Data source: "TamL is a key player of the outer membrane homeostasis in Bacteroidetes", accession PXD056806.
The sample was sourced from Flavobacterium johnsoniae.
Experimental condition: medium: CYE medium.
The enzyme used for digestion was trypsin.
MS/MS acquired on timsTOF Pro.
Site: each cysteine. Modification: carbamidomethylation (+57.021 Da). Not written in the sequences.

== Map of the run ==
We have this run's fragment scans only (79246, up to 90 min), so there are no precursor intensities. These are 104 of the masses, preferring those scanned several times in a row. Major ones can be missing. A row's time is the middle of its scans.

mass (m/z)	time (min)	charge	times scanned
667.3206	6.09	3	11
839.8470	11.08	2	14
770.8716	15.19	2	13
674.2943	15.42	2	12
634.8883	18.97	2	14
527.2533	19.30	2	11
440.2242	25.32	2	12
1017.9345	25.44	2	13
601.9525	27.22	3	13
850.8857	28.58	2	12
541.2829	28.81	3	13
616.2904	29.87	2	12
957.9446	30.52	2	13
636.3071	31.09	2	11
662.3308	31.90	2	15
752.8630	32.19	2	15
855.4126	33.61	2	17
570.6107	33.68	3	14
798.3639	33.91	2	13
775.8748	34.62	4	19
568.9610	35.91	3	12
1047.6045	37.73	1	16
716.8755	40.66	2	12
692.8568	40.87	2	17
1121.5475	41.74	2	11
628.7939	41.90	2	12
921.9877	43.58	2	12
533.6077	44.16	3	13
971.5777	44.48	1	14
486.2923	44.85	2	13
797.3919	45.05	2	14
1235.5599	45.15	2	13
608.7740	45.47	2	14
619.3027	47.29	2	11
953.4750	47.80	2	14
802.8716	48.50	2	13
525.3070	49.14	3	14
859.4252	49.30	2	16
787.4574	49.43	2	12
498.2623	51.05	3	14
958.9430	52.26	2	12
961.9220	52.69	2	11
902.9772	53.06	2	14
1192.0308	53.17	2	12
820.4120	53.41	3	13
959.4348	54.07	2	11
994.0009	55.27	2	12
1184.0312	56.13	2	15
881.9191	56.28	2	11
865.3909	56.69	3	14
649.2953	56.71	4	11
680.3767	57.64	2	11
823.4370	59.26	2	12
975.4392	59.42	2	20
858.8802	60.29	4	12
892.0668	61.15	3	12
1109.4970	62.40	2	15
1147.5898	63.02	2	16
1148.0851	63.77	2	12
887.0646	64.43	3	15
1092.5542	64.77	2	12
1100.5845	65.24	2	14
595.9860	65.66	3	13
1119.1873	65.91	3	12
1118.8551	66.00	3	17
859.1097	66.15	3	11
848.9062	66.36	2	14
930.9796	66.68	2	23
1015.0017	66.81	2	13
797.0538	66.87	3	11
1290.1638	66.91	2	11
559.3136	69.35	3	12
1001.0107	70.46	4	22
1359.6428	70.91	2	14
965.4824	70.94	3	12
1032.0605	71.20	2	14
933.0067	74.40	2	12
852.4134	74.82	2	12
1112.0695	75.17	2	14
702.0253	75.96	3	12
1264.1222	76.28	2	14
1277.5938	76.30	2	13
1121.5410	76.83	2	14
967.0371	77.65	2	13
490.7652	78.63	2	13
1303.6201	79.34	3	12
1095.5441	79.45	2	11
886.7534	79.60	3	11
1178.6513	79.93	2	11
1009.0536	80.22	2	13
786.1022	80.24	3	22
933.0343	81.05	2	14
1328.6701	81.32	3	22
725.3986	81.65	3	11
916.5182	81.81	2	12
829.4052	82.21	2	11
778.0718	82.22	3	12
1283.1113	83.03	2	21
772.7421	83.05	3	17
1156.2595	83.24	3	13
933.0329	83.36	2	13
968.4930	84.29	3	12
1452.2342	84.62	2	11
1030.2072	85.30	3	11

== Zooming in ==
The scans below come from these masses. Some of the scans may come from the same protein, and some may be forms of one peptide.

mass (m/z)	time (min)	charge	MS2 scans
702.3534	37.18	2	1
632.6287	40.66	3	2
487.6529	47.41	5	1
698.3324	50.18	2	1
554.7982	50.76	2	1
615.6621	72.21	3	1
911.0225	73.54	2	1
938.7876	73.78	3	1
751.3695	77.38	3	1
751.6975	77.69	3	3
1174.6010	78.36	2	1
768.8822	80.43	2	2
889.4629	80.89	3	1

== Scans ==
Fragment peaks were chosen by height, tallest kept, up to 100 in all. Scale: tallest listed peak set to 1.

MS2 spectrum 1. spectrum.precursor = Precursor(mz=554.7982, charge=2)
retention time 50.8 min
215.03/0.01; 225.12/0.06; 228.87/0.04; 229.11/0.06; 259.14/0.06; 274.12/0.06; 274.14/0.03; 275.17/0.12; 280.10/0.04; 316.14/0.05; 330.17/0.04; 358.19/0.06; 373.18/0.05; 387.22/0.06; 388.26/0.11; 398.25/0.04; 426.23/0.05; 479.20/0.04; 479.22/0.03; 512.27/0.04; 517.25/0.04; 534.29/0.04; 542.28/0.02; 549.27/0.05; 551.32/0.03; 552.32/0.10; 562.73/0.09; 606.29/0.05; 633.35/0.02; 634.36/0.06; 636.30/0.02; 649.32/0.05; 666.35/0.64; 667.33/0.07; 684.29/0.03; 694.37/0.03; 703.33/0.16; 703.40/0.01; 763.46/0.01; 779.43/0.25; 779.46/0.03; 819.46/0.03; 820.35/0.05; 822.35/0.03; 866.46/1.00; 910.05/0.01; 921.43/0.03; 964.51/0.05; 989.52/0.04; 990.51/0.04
Call: EISIDYIQK (0.99)
Source protein: Chromosomal replication initiator protein DnaA (dnaA, A0A1J7BZ45)
Fragment assignments: [(275.17, "y2"), (388.26, "y3"), (551.32, "y4"), (666.35, "y5"), (779.43, "y6"), (866.46, "y7"), (330.17, "b3"), (534.29, "y4-NH3"), (649.32, "y5-NH3"), (225.12, "b2-H2O"), (703.33, "b6-H2O")]

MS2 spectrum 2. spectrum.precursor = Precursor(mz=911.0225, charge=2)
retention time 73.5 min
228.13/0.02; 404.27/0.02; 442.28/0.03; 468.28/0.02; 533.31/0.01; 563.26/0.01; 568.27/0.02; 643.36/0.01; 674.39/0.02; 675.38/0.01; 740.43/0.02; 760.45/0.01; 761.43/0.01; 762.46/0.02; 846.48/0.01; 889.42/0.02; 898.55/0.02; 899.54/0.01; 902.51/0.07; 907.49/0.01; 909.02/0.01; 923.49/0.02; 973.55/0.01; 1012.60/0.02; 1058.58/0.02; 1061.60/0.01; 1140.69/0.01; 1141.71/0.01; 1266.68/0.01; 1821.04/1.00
Call: NLNPELKNPFVIPGIR (0.99)
Source protein: Chromosomal replication initiator protein DnaA (dnaA, A0A1J7BZ45)
Fragment assignments: [(442.28, "y4"), (898.55, "y8"), (1012.60, "y9"), (1140.69, "y10"), (740.43, "y13++"), (228.13, "b2"), (568.27, "b5"), (923.49, "b8"), (1266.68, "b11"), (902.51, "precursor-NH3++"), (1821.04, "precursor")]

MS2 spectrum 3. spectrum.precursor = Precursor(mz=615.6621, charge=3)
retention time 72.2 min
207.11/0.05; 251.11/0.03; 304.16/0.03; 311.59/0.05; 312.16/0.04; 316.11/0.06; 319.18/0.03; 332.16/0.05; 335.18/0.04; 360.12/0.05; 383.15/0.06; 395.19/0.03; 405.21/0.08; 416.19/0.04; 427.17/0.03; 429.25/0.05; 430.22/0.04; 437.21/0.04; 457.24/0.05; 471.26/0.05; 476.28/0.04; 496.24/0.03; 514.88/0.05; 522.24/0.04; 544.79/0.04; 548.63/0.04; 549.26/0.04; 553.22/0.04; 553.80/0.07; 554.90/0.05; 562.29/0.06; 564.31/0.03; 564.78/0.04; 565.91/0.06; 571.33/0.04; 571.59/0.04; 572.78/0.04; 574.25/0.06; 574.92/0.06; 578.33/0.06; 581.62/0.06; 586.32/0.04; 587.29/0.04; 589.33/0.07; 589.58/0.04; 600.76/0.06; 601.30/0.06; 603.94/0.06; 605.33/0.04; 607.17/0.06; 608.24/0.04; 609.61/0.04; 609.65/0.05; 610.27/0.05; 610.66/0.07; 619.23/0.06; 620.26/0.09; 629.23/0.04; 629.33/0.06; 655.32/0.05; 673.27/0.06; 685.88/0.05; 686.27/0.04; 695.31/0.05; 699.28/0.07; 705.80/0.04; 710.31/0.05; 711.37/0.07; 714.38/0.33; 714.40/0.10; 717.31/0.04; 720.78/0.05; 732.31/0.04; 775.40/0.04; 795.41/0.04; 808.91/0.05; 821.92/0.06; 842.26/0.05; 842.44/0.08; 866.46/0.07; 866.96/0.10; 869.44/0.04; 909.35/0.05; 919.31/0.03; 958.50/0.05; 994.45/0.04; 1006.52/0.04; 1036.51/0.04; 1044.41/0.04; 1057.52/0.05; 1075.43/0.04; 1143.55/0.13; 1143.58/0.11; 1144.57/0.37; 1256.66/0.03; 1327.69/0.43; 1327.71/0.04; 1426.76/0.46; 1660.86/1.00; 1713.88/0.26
Call: LASFVAISDVQKEYFK (0.99)
Source protein: GTP cyclohydrolase (SAMN05444388_105167, A0A1M5NY42)
Fragment assignments: [(457.24, "y3"), (714.38, "y5"), (842.44, "y6"), (471.26, "y7++"), (1143.58, "y9"), (1256.66, "y10"), (1327.69, "y11"), (1426.76, "y12"), (1660.86, "y14"), (866.46, "y15++"), (589.33, "b6"), (821.92, "y14-H2O++"), (1713.88, "y15-H2O"), (571.33, "b6-H2O"), (405.21, "internal ASFV"), (866.96, "y15++ iso1")]

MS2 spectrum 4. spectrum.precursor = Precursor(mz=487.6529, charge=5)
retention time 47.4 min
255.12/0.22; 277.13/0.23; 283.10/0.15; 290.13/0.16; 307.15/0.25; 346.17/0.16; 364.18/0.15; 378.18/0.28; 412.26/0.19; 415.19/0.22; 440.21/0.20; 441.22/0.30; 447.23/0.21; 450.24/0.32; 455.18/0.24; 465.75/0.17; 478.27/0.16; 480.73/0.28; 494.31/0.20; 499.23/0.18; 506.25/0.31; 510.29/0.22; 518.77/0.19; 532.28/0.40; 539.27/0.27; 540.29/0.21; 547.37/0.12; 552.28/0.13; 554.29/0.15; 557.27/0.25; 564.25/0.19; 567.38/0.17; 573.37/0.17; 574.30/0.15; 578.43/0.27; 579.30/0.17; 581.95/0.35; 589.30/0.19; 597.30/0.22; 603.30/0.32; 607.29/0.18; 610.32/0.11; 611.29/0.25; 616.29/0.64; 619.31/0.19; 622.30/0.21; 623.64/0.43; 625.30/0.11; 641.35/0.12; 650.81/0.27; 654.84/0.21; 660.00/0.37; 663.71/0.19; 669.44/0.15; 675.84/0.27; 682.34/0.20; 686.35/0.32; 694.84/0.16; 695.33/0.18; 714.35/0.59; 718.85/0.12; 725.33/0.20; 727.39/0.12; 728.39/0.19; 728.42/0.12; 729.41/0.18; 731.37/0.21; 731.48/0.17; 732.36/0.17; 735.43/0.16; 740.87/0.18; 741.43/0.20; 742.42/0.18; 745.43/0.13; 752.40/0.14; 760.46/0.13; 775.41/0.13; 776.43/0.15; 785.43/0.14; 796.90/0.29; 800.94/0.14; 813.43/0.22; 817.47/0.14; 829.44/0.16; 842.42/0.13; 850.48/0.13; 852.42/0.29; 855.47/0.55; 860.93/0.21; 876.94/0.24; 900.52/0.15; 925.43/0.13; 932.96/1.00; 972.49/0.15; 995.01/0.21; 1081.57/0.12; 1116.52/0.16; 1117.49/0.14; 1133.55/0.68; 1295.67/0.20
Call: ASLANIGSQIGDRDHATVLHACK (0.90)
Source protein: Chromosomal replication initiator protein DnaA (dnaA, A0A1J7BZ45)
Fragment assignments: [(307.15, "y2"), (378.18, "y3"), (727.39, "y6"), (450.24, "y8++"), (518.77, "y9++"), (796.90, "y14++"), (860.93, "y15++"), (603.30, "y16+++"), (932.96, "y17++"), (622.30, "y17+++"), (660.00, "y18+++"), (842.42, "b9"), (686.35, "b20+++"), (611.29, "y5-NH3"), (1133.55, "y10-H2O"), (731.37, "y13-H2O++"), (852.42, "y15-NH3++"), (440.21, "b5-NH3"), (610.32, "b7-NH3")]

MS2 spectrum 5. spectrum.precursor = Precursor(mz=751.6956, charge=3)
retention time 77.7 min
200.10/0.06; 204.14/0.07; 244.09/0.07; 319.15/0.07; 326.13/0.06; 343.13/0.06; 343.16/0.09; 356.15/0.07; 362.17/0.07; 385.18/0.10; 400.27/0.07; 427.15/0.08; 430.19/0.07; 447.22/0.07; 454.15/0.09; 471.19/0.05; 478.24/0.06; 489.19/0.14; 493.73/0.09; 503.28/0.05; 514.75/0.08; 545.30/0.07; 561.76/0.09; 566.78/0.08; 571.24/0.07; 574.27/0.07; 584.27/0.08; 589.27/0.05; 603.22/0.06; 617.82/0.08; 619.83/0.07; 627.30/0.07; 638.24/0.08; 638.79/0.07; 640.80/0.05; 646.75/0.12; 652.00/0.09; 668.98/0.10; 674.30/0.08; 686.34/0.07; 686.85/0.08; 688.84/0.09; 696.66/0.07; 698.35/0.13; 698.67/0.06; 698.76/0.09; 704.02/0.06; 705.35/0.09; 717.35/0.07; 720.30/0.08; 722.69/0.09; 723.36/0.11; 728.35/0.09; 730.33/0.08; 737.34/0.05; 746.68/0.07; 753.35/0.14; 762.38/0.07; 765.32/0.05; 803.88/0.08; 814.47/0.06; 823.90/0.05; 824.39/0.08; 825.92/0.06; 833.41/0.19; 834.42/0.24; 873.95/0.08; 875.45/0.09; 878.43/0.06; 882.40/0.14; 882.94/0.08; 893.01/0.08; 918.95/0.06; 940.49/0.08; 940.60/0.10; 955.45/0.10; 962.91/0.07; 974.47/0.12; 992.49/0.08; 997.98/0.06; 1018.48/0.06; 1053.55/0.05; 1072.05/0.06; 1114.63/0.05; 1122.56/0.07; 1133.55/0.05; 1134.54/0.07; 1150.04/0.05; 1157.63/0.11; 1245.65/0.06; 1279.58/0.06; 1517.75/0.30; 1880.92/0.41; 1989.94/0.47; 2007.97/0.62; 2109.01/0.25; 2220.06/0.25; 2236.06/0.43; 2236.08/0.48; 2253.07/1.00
Call: SGTQDVFFHIFNYLHQN(+0.98)GK (0.85) / SGTQDVFFHIFNYLHQ(+0.98)NGK (0.15)
Source protein: Chromosomal replication initiator protein DnaA (dnaA, A0A1J7BZ45)
Fragment assignments for the leading candidate: [(204.14, "y2"), (447.22, "y4"), (974.47, "y8"), (617.82, "y10++"), (686.34, "y11++"), (833.41, "y13++"), (882.94, "y14++"), (2007.97, "y16"), (2109.01, "y17"), (722.69, "y18+++"), (489.19, "b5"), (882.40, "b8"), (566.78, "b10++"), (430.19, "y4-NH3"), (1989.94, "y16-H2O"), (356.15, "b4-H2O"), (471.19, "b5-H2O"), (571.24, "b6-NH3"), (2253.07, "precursor"), (343.16, "internal QDV")]

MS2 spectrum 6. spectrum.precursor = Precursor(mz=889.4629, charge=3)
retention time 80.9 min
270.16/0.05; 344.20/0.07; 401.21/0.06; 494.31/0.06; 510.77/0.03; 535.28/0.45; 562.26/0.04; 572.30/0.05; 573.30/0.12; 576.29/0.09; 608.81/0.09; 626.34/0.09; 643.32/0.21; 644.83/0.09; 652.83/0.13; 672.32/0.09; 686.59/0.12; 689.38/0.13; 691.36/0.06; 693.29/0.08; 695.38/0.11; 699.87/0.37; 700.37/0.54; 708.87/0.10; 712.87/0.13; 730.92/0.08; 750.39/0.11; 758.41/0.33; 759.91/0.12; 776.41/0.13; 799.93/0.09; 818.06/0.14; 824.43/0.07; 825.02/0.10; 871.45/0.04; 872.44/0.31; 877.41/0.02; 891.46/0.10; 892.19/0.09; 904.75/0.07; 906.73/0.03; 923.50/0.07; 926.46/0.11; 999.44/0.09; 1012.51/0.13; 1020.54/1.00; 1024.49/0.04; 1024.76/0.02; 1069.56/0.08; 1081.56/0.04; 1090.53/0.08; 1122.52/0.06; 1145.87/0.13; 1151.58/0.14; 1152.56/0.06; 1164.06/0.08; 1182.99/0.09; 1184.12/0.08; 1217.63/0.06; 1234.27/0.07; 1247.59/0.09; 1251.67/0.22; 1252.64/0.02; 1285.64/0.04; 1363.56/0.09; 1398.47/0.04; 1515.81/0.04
Call: VVDKDDNLVAFSIVMPSFTEALQK (0.90)
Source protein: GTP cyclohydrolase (SAMN05444388_105167, A0A1M5NY42)
Fragment assignments: [(689.38, "y6"), (923.50, "y8"), (1020.54, "y9"), (510.77, "y9++"), (1151.58, "y10"), (576.29, "y10++"), (672.32, "b6"), (1069.56, "b10"), (535.28, "b10++"), (608.81, "b11++"), (708.87, "b13++"), (1515.81, "b14"), (758.41, "b14++"), (872.44, "b16++"), (1285.64, "b12-H2O"), (643.32, "b12-H2O++"), (699.87, "b13-H2O++"), (700.37, "b13-NH3++"), (562.26, "internal PSFTE")]

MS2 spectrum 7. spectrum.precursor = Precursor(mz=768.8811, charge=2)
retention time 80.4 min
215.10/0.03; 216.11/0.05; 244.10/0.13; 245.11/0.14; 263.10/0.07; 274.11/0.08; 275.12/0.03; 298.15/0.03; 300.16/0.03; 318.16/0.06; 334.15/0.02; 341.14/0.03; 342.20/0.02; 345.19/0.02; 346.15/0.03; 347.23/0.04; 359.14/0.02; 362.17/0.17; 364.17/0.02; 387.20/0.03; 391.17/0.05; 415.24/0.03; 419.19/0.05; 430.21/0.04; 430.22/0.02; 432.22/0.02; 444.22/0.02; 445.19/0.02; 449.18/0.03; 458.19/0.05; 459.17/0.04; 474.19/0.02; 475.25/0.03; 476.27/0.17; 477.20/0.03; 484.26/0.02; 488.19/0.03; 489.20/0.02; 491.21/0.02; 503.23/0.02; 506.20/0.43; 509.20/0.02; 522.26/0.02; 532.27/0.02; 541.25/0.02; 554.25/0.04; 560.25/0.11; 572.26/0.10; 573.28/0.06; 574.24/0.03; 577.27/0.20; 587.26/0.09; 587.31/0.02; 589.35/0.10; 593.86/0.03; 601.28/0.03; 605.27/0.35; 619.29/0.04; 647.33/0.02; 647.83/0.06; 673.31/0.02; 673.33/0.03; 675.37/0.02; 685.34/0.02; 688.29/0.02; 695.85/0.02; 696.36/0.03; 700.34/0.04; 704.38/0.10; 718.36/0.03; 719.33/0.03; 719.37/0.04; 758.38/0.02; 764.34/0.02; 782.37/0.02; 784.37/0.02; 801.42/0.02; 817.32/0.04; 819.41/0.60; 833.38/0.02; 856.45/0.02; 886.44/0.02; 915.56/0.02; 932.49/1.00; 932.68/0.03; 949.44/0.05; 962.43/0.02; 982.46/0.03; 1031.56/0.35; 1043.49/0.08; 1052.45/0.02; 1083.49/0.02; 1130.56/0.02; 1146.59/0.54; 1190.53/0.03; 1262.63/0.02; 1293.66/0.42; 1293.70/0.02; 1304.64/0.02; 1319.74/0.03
Call: GWFDVIDDIEVTK (0.99)
Source protein: GTP cyclohydrolase (SAMN05444388_105167, A0A1M5NY42)
Fragment assignments: [(347.23, "y3"), (476.27, "y4"), (589.35, "y5"), (704.38, "y6"), (819.41, "y7"), (932.49, "y8"), (1031.56, "y9"), (1146.59, "y10"), (1293.66, "y11"), (647.33, "y11++"), (244.10, "b2"), (391.17, "b3"), (506.20, "b4"), (605.27, "b5"), (718.36, "b6"), (833.38, "b7"), (1190.53, "b10"), (488.19, "b4-H2O"), (587.26, "b5-H2O"), (700.34, "b6-H2O"), (1043.49, "b9-H2O"), (216.11, "a2"), (215.10, "internal DV"), (263.10, "internal FD"), (342.20, "internal IEV"), (362.17, "internal FDV"), (449.18, "internal WFD"), (475.25, "internal FDVI")]

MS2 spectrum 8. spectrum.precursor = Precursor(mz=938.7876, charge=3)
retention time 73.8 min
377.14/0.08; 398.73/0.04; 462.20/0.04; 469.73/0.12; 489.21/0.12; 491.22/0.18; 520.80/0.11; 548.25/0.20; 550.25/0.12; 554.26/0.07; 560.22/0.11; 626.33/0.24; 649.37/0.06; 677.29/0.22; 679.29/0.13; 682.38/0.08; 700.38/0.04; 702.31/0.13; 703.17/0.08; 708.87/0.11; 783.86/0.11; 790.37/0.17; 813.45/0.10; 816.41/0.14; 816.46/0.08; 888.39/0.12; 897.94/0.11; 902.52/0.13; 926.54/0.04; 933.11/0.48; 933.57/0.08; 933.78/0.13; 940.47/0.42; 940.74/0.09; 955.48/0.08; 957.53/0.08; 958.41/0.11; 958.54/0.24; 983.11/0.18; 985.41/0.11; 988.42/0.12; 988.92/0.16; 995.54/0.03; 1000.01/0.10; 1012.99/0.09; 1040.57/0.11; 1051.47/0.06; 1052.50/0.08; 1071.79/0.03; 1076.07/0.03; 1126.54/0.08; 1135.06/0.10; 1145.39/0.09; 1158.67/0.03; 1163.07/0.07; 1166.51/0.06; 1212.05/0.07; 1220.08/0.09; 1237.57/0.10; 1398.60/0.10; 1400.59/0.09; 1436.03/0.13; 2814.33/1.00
Call: NLKIESQLNPNYSFDNFLEGDSNR (0.99)
Source protein: Chromosomal replication initiator protein DnaA (dnaA, A0A1J7BZ45)
Fragment assignments: [(491.22, "y4"), (548.25, "y5"), (677.29, "y6"), (790.37, "y7"), (1051.47, "y9"), (1166.51, "y10"), (1400.59, "y12"), (813.45, "b7"), (926.54, "b8"), (1040.57, "b9"), (520.80, "b9++"), (626.33, "b11++"), (1012.99, "b17++"), (1220.08, "b21++"), (816.41, "b14-NH3++"), (933.11, "precursor-NH3+++"), (2814.33, "precursor"), (462.20, "internal PNYS"), (489.21, "internal NPNY")]

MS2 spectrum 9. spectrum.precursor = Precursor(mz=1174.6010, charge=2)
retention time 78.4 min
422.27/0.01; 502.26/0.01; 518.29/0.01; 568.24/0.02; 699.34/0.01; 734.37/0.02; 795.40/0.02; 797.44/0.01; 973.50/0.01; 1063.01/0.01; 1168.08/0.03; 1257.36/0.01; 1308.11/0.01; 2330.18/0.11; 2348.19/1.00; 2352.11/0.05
Call: QYIESIFPFSNVKPEFFQK (0.60)
Source protein: GTP cyclohydrolase (SAMN05444388_105167, A0A1M5NY42), if the peptide is right
Fragment assignments: [(795.40, "y6"), (734.37, "b6"), (2348.19, "precursor")]

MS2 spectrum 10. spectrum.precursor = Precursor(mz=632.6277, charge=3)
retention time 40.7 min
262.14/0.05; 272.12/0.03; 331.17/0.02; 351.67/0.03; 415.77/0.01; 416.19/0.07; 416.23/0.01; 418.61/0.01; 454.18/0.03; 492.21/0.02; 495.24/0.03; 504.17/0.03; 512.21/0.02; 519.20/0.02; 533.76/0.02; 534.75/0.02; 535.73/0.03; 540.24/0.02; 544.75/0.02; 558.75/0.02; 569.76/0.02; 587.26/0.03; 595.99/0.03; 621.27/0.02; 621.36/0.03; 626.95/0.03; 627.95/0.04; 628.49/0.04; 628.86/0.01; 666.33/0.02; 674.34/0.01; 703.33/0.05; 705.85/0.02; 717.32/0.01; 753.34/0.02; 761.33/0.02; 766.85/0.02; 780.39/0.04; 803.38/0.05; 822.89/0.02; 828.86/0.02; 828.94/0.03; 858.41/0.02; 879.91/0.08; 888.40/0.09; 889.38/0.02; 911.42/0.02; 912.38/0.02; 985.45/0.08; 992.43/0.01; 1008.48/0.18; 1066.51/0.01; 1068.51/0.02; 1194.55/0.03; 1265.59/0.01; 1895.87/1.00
Call: HNLEHAEGPMGFSNLDK (0.99)
Source protein: GTP cyclohydrolase (SAMN05444388_105167, A0A1M5NY42)
Fragment assignments: [(262.14, "y2"), (780.39, "y7"), (911.42, "y8"), (1008.48, "y9"), (1194.55, "y11"), (1265.59, "y12"), (822.89, "y15++"), (879.91, "y16++"), (351.67, "b6++"), (416.19, "b7++"), (888.40, "b8"), (985.45, "b9"), (558.75, "b10++"), (587.26, "b11++"), (761.33, "b14++"), (626.95, "precursor-NH3+++"), (1895.87, "precursor")]

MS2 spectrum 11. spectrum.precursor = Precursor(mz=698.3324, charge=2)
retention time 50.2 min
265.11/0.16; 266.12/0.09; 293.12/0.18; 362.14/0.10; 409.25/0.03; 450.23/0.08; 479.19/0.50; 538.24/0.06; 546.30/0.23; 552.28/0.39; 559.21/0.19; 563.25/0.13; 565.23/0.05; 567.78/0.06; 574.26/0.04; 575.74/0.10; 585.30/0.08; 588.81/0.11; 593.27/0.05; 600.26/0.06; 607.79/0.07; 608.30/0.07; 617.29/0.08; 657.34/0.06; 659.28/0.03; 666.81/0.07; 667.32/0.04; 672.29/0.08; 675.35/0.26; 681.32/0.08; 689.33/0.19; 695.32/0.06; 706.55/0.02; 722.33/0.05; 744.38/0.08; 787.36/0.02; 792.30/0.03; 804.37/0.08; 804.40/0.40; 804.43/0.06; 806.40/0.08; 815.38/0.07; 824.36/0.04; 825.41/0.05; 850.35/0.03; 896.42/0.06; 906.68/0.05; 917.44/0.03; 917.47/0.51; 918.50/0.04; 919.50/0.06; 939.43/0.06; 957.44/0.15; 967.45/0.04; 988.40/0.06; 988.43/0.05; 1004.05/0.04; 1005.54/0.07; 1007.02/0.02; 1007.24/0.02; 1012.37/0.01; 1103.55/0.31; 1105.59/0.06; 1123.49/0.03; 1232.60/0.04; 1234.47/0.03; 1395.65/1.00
Call: YEWLEEHYVK (0.99)
Source protein: Chromosomal replication initiator protein DnaA (dnaA, A0A1J7BZ45)
Fragment assignments: [(409.25, "y3"), (546.30, "y4"), (675.35, "y5"), (804.40, "y6"), (917.47, "y7"), (1103.55, "y8"), (552.28, "y8++"), (1232.60, "y9"), (293.12, "b2"), (479.19, "b3"), (850.35, "b6"), (575.74, "b8++"), (657.34, "y5-H2O"), (787.36, "y6-NH3"), (450.23, "y7-H2O++"), (607.79, "y9-H2O++"), (608.30, "y9-NH3++"), (574.26, "b4-H2O"), (689.33, "precursor-H2O++"), (1395.65, "precursor"), (559.21, "internal EEHY")]

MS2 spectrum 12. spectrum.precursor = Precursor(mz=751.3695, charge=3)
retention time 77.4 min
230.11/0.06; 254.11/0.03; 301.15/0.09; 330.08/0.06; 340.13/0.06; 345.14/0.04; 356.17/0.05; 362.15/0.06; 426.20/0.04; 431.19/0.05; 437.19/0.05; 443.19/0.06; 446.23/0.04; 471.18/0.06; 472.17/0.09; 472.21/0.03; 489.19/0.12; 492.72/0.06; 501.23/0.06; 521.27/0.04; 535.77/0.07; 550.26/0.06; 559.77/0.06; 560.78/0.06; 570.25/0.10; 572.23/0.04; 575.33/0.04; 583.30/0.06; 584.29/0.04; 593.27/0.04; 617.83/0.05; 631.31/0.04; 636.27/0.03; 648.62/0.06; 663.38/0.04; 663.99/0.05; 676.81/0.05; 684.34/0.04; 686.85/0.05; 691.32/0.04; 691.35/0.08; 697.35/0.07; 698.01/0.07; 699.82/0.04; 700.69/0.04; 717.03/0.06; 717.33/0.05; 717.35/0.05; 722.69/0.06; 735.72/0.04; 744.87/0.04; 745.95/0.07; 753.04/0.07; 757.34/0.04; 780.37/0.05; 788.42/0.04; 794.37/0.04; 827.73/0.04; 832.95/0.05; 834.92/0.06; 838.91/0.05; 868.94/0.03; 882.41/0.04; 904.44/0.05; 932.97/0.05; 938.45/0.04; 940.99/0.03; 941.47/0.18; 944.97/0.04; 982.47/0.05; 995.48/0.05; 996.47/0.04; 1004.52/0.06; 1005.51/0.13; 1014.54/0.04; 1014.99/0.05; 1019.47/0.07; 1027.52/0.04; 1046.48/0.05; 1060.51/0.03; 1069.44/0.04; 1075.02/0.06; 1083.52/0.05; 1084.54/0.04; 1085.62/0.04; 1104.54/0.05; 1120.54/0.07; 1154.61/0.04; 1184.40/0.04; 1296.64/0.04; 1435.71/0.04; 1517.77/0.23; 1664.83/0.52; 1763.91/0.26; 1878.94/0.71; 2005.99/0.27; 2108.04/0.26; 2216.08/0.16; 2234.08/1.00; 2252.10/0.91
Against scan 5, the neutral mass is about 0.98 Da lighter. Shared peaks include scan 5's b5 and b8. Moved by the same mass: scan 5's y17 to 2108.04.
Call: SGTQDVFFHIFNYLHQNGK (0.99)
Source protein: Chromosomal replication initiator protein DnaA (dnaA, A0A1J7BZ45)
Fragment assignments: [(446.23, "y4"), (583.30, "y5"), (1120.54, "y9"), (560.78, "y9++"), (1517.77, "y12"), (1664.83, "y13"), (1763.91, "y14"), (1878.94, "y15"), (2108.04, "y17"), (489.19, "b5"), (882.41, "b8"), (1019.47, "b9"), (301.15, "y3-NH3"), (995.48, "y16-NH3++"), (471.18, "b5-H2O"), (472.17, "b5-NH3"), (570.25, "b6-H2O"), (717.33, "b7-H2O"), (501.23, "b9-H2O++"), (631.31, "b11-H2O++"), (2252.10, "precursor"), (437.19, "internal HQNG")]

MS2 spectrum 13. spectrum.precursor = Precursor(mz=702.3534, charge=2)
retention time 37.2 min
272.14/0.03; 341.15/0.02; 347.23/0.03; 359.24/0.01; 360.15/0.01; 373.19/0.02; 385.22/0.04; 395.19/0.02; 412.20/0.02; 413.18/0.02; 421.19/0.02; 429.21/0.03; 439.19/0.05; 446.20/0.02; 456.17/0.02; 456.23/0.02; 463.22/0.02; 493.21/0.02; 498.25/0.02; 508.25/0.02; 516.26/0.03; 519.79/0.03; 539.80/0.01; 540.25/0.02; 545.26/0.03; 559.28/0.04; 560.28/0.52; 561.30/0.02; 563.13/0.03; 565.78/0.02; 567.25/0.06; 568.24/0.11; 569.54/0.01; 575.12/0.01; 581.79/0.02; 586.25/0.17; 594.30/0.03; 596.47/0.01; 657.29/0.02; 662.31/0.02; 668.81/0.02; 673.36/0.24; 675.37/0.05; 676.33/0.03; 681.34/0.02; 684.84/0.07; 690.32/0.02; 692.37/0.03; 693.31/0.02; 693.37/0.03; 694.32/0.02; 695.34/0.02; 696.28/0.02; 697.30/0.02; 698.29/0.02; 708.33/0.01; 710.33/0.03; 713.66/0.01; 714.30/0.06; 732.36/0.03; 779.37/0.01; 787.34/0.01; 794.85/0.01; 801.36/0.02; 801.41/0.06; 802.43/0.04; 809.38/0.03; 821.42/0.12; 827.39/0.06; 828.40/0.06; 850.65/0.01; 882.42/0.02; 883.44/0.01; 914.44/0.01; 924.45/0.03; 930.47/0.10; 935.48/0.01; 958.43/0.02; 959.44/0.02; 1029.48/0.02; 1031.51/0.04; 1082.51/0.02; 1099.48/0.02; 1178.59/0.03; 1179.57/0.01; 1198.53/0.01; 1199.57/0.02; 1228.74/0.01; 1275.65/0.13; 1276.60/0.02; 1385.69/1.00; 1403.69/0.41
Call: QPFTEQLPSSNR (0.99)
Source protein: Chromosomal replication initiator protein DnaA (dnaA, A0A1J7BZ45)
Fragment assignments: [(463.22, "y4"), (560.28, "y5"), (673.36, "y6"), (801.41, "y7"), (930.47, "y8"), (1031.51, "y9"), (516.26, "y9++"), (1178.59, "y10"), (1275.65, "y11"), (373.19, "b3"), (272.14, "y2-NH3"), (446.20, "y4-NH3"), (456.23, "b4-H2O"), (586.25, "b5-NH3"), (714.30, "b6-NH3"), (827.39, "b7-NH3"), (924.45, "b8-NH3"), (1403.69, "precursor")]

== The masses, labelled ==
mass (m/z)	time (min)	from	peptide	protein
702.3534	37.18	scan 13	QPFTEQLPSSNR	dnaA
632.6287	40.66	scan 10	HNLEHAEGPMGFSNLDK	GTP cyclohydrolase (A0A1M5NY42)
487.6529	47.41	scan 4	ASLANIGSQIGDRDHATVLHACK	dnaA
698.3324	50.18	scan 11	YEWLEEHYVK	dnaA
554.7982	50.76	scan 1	EISIDYIQK	dnaA
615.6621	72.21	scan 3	LASFVAISDVQKEYFK	GTP cyclohydrolase (A0A1M5NY42)
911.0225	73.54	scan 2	NLNPELKNPFVIPGIR	dnaA
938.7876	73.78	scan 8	NLKIESQLNPNYSFDNFLEGDSNR	dnaA
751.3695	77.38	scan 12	SGTQDVFFHIFNYLHQNGK	dnaA
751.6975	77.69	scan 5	SGTQDVFFHIFNYLHQN(+0.98)GK (site uncertain)	dnaA
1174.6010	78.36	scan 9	QYIESIFPFSNVKPEFFQK (uncertain)	GTP cyclohydrolase (A0A1M5NY42), if the peptide is right
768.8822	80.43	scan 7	GWFDVIDDIEVTK	GTP cyclohydrolase (A0A1M5NY42)
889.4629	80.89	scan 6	VVDKDDNLVAFSIVMPSFTEALQK	GTP cyclohydrolase (A0A1M5NY42)

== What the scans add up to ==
- Scans 1, 2, 4, 5, 8, 11, 12 and 13: 7 peptides of Chromosomal replication initiator protein DnaA (dnaA, A0A1J7BZ45). These scans cover residues 52-61, 91-102, 116-155, 252-270, 381-389 and 428-450 of its 475 residues.
- Scans 3, 6, 7 and 10: 4 peptides of GTP cyclohydrolase (SAMN05444388_105167, A0A1M5NY42). These scans cover residues 90-102, 115-131, 226-241 and 256-279 of its 372 residues. Scan 9 may belong here too.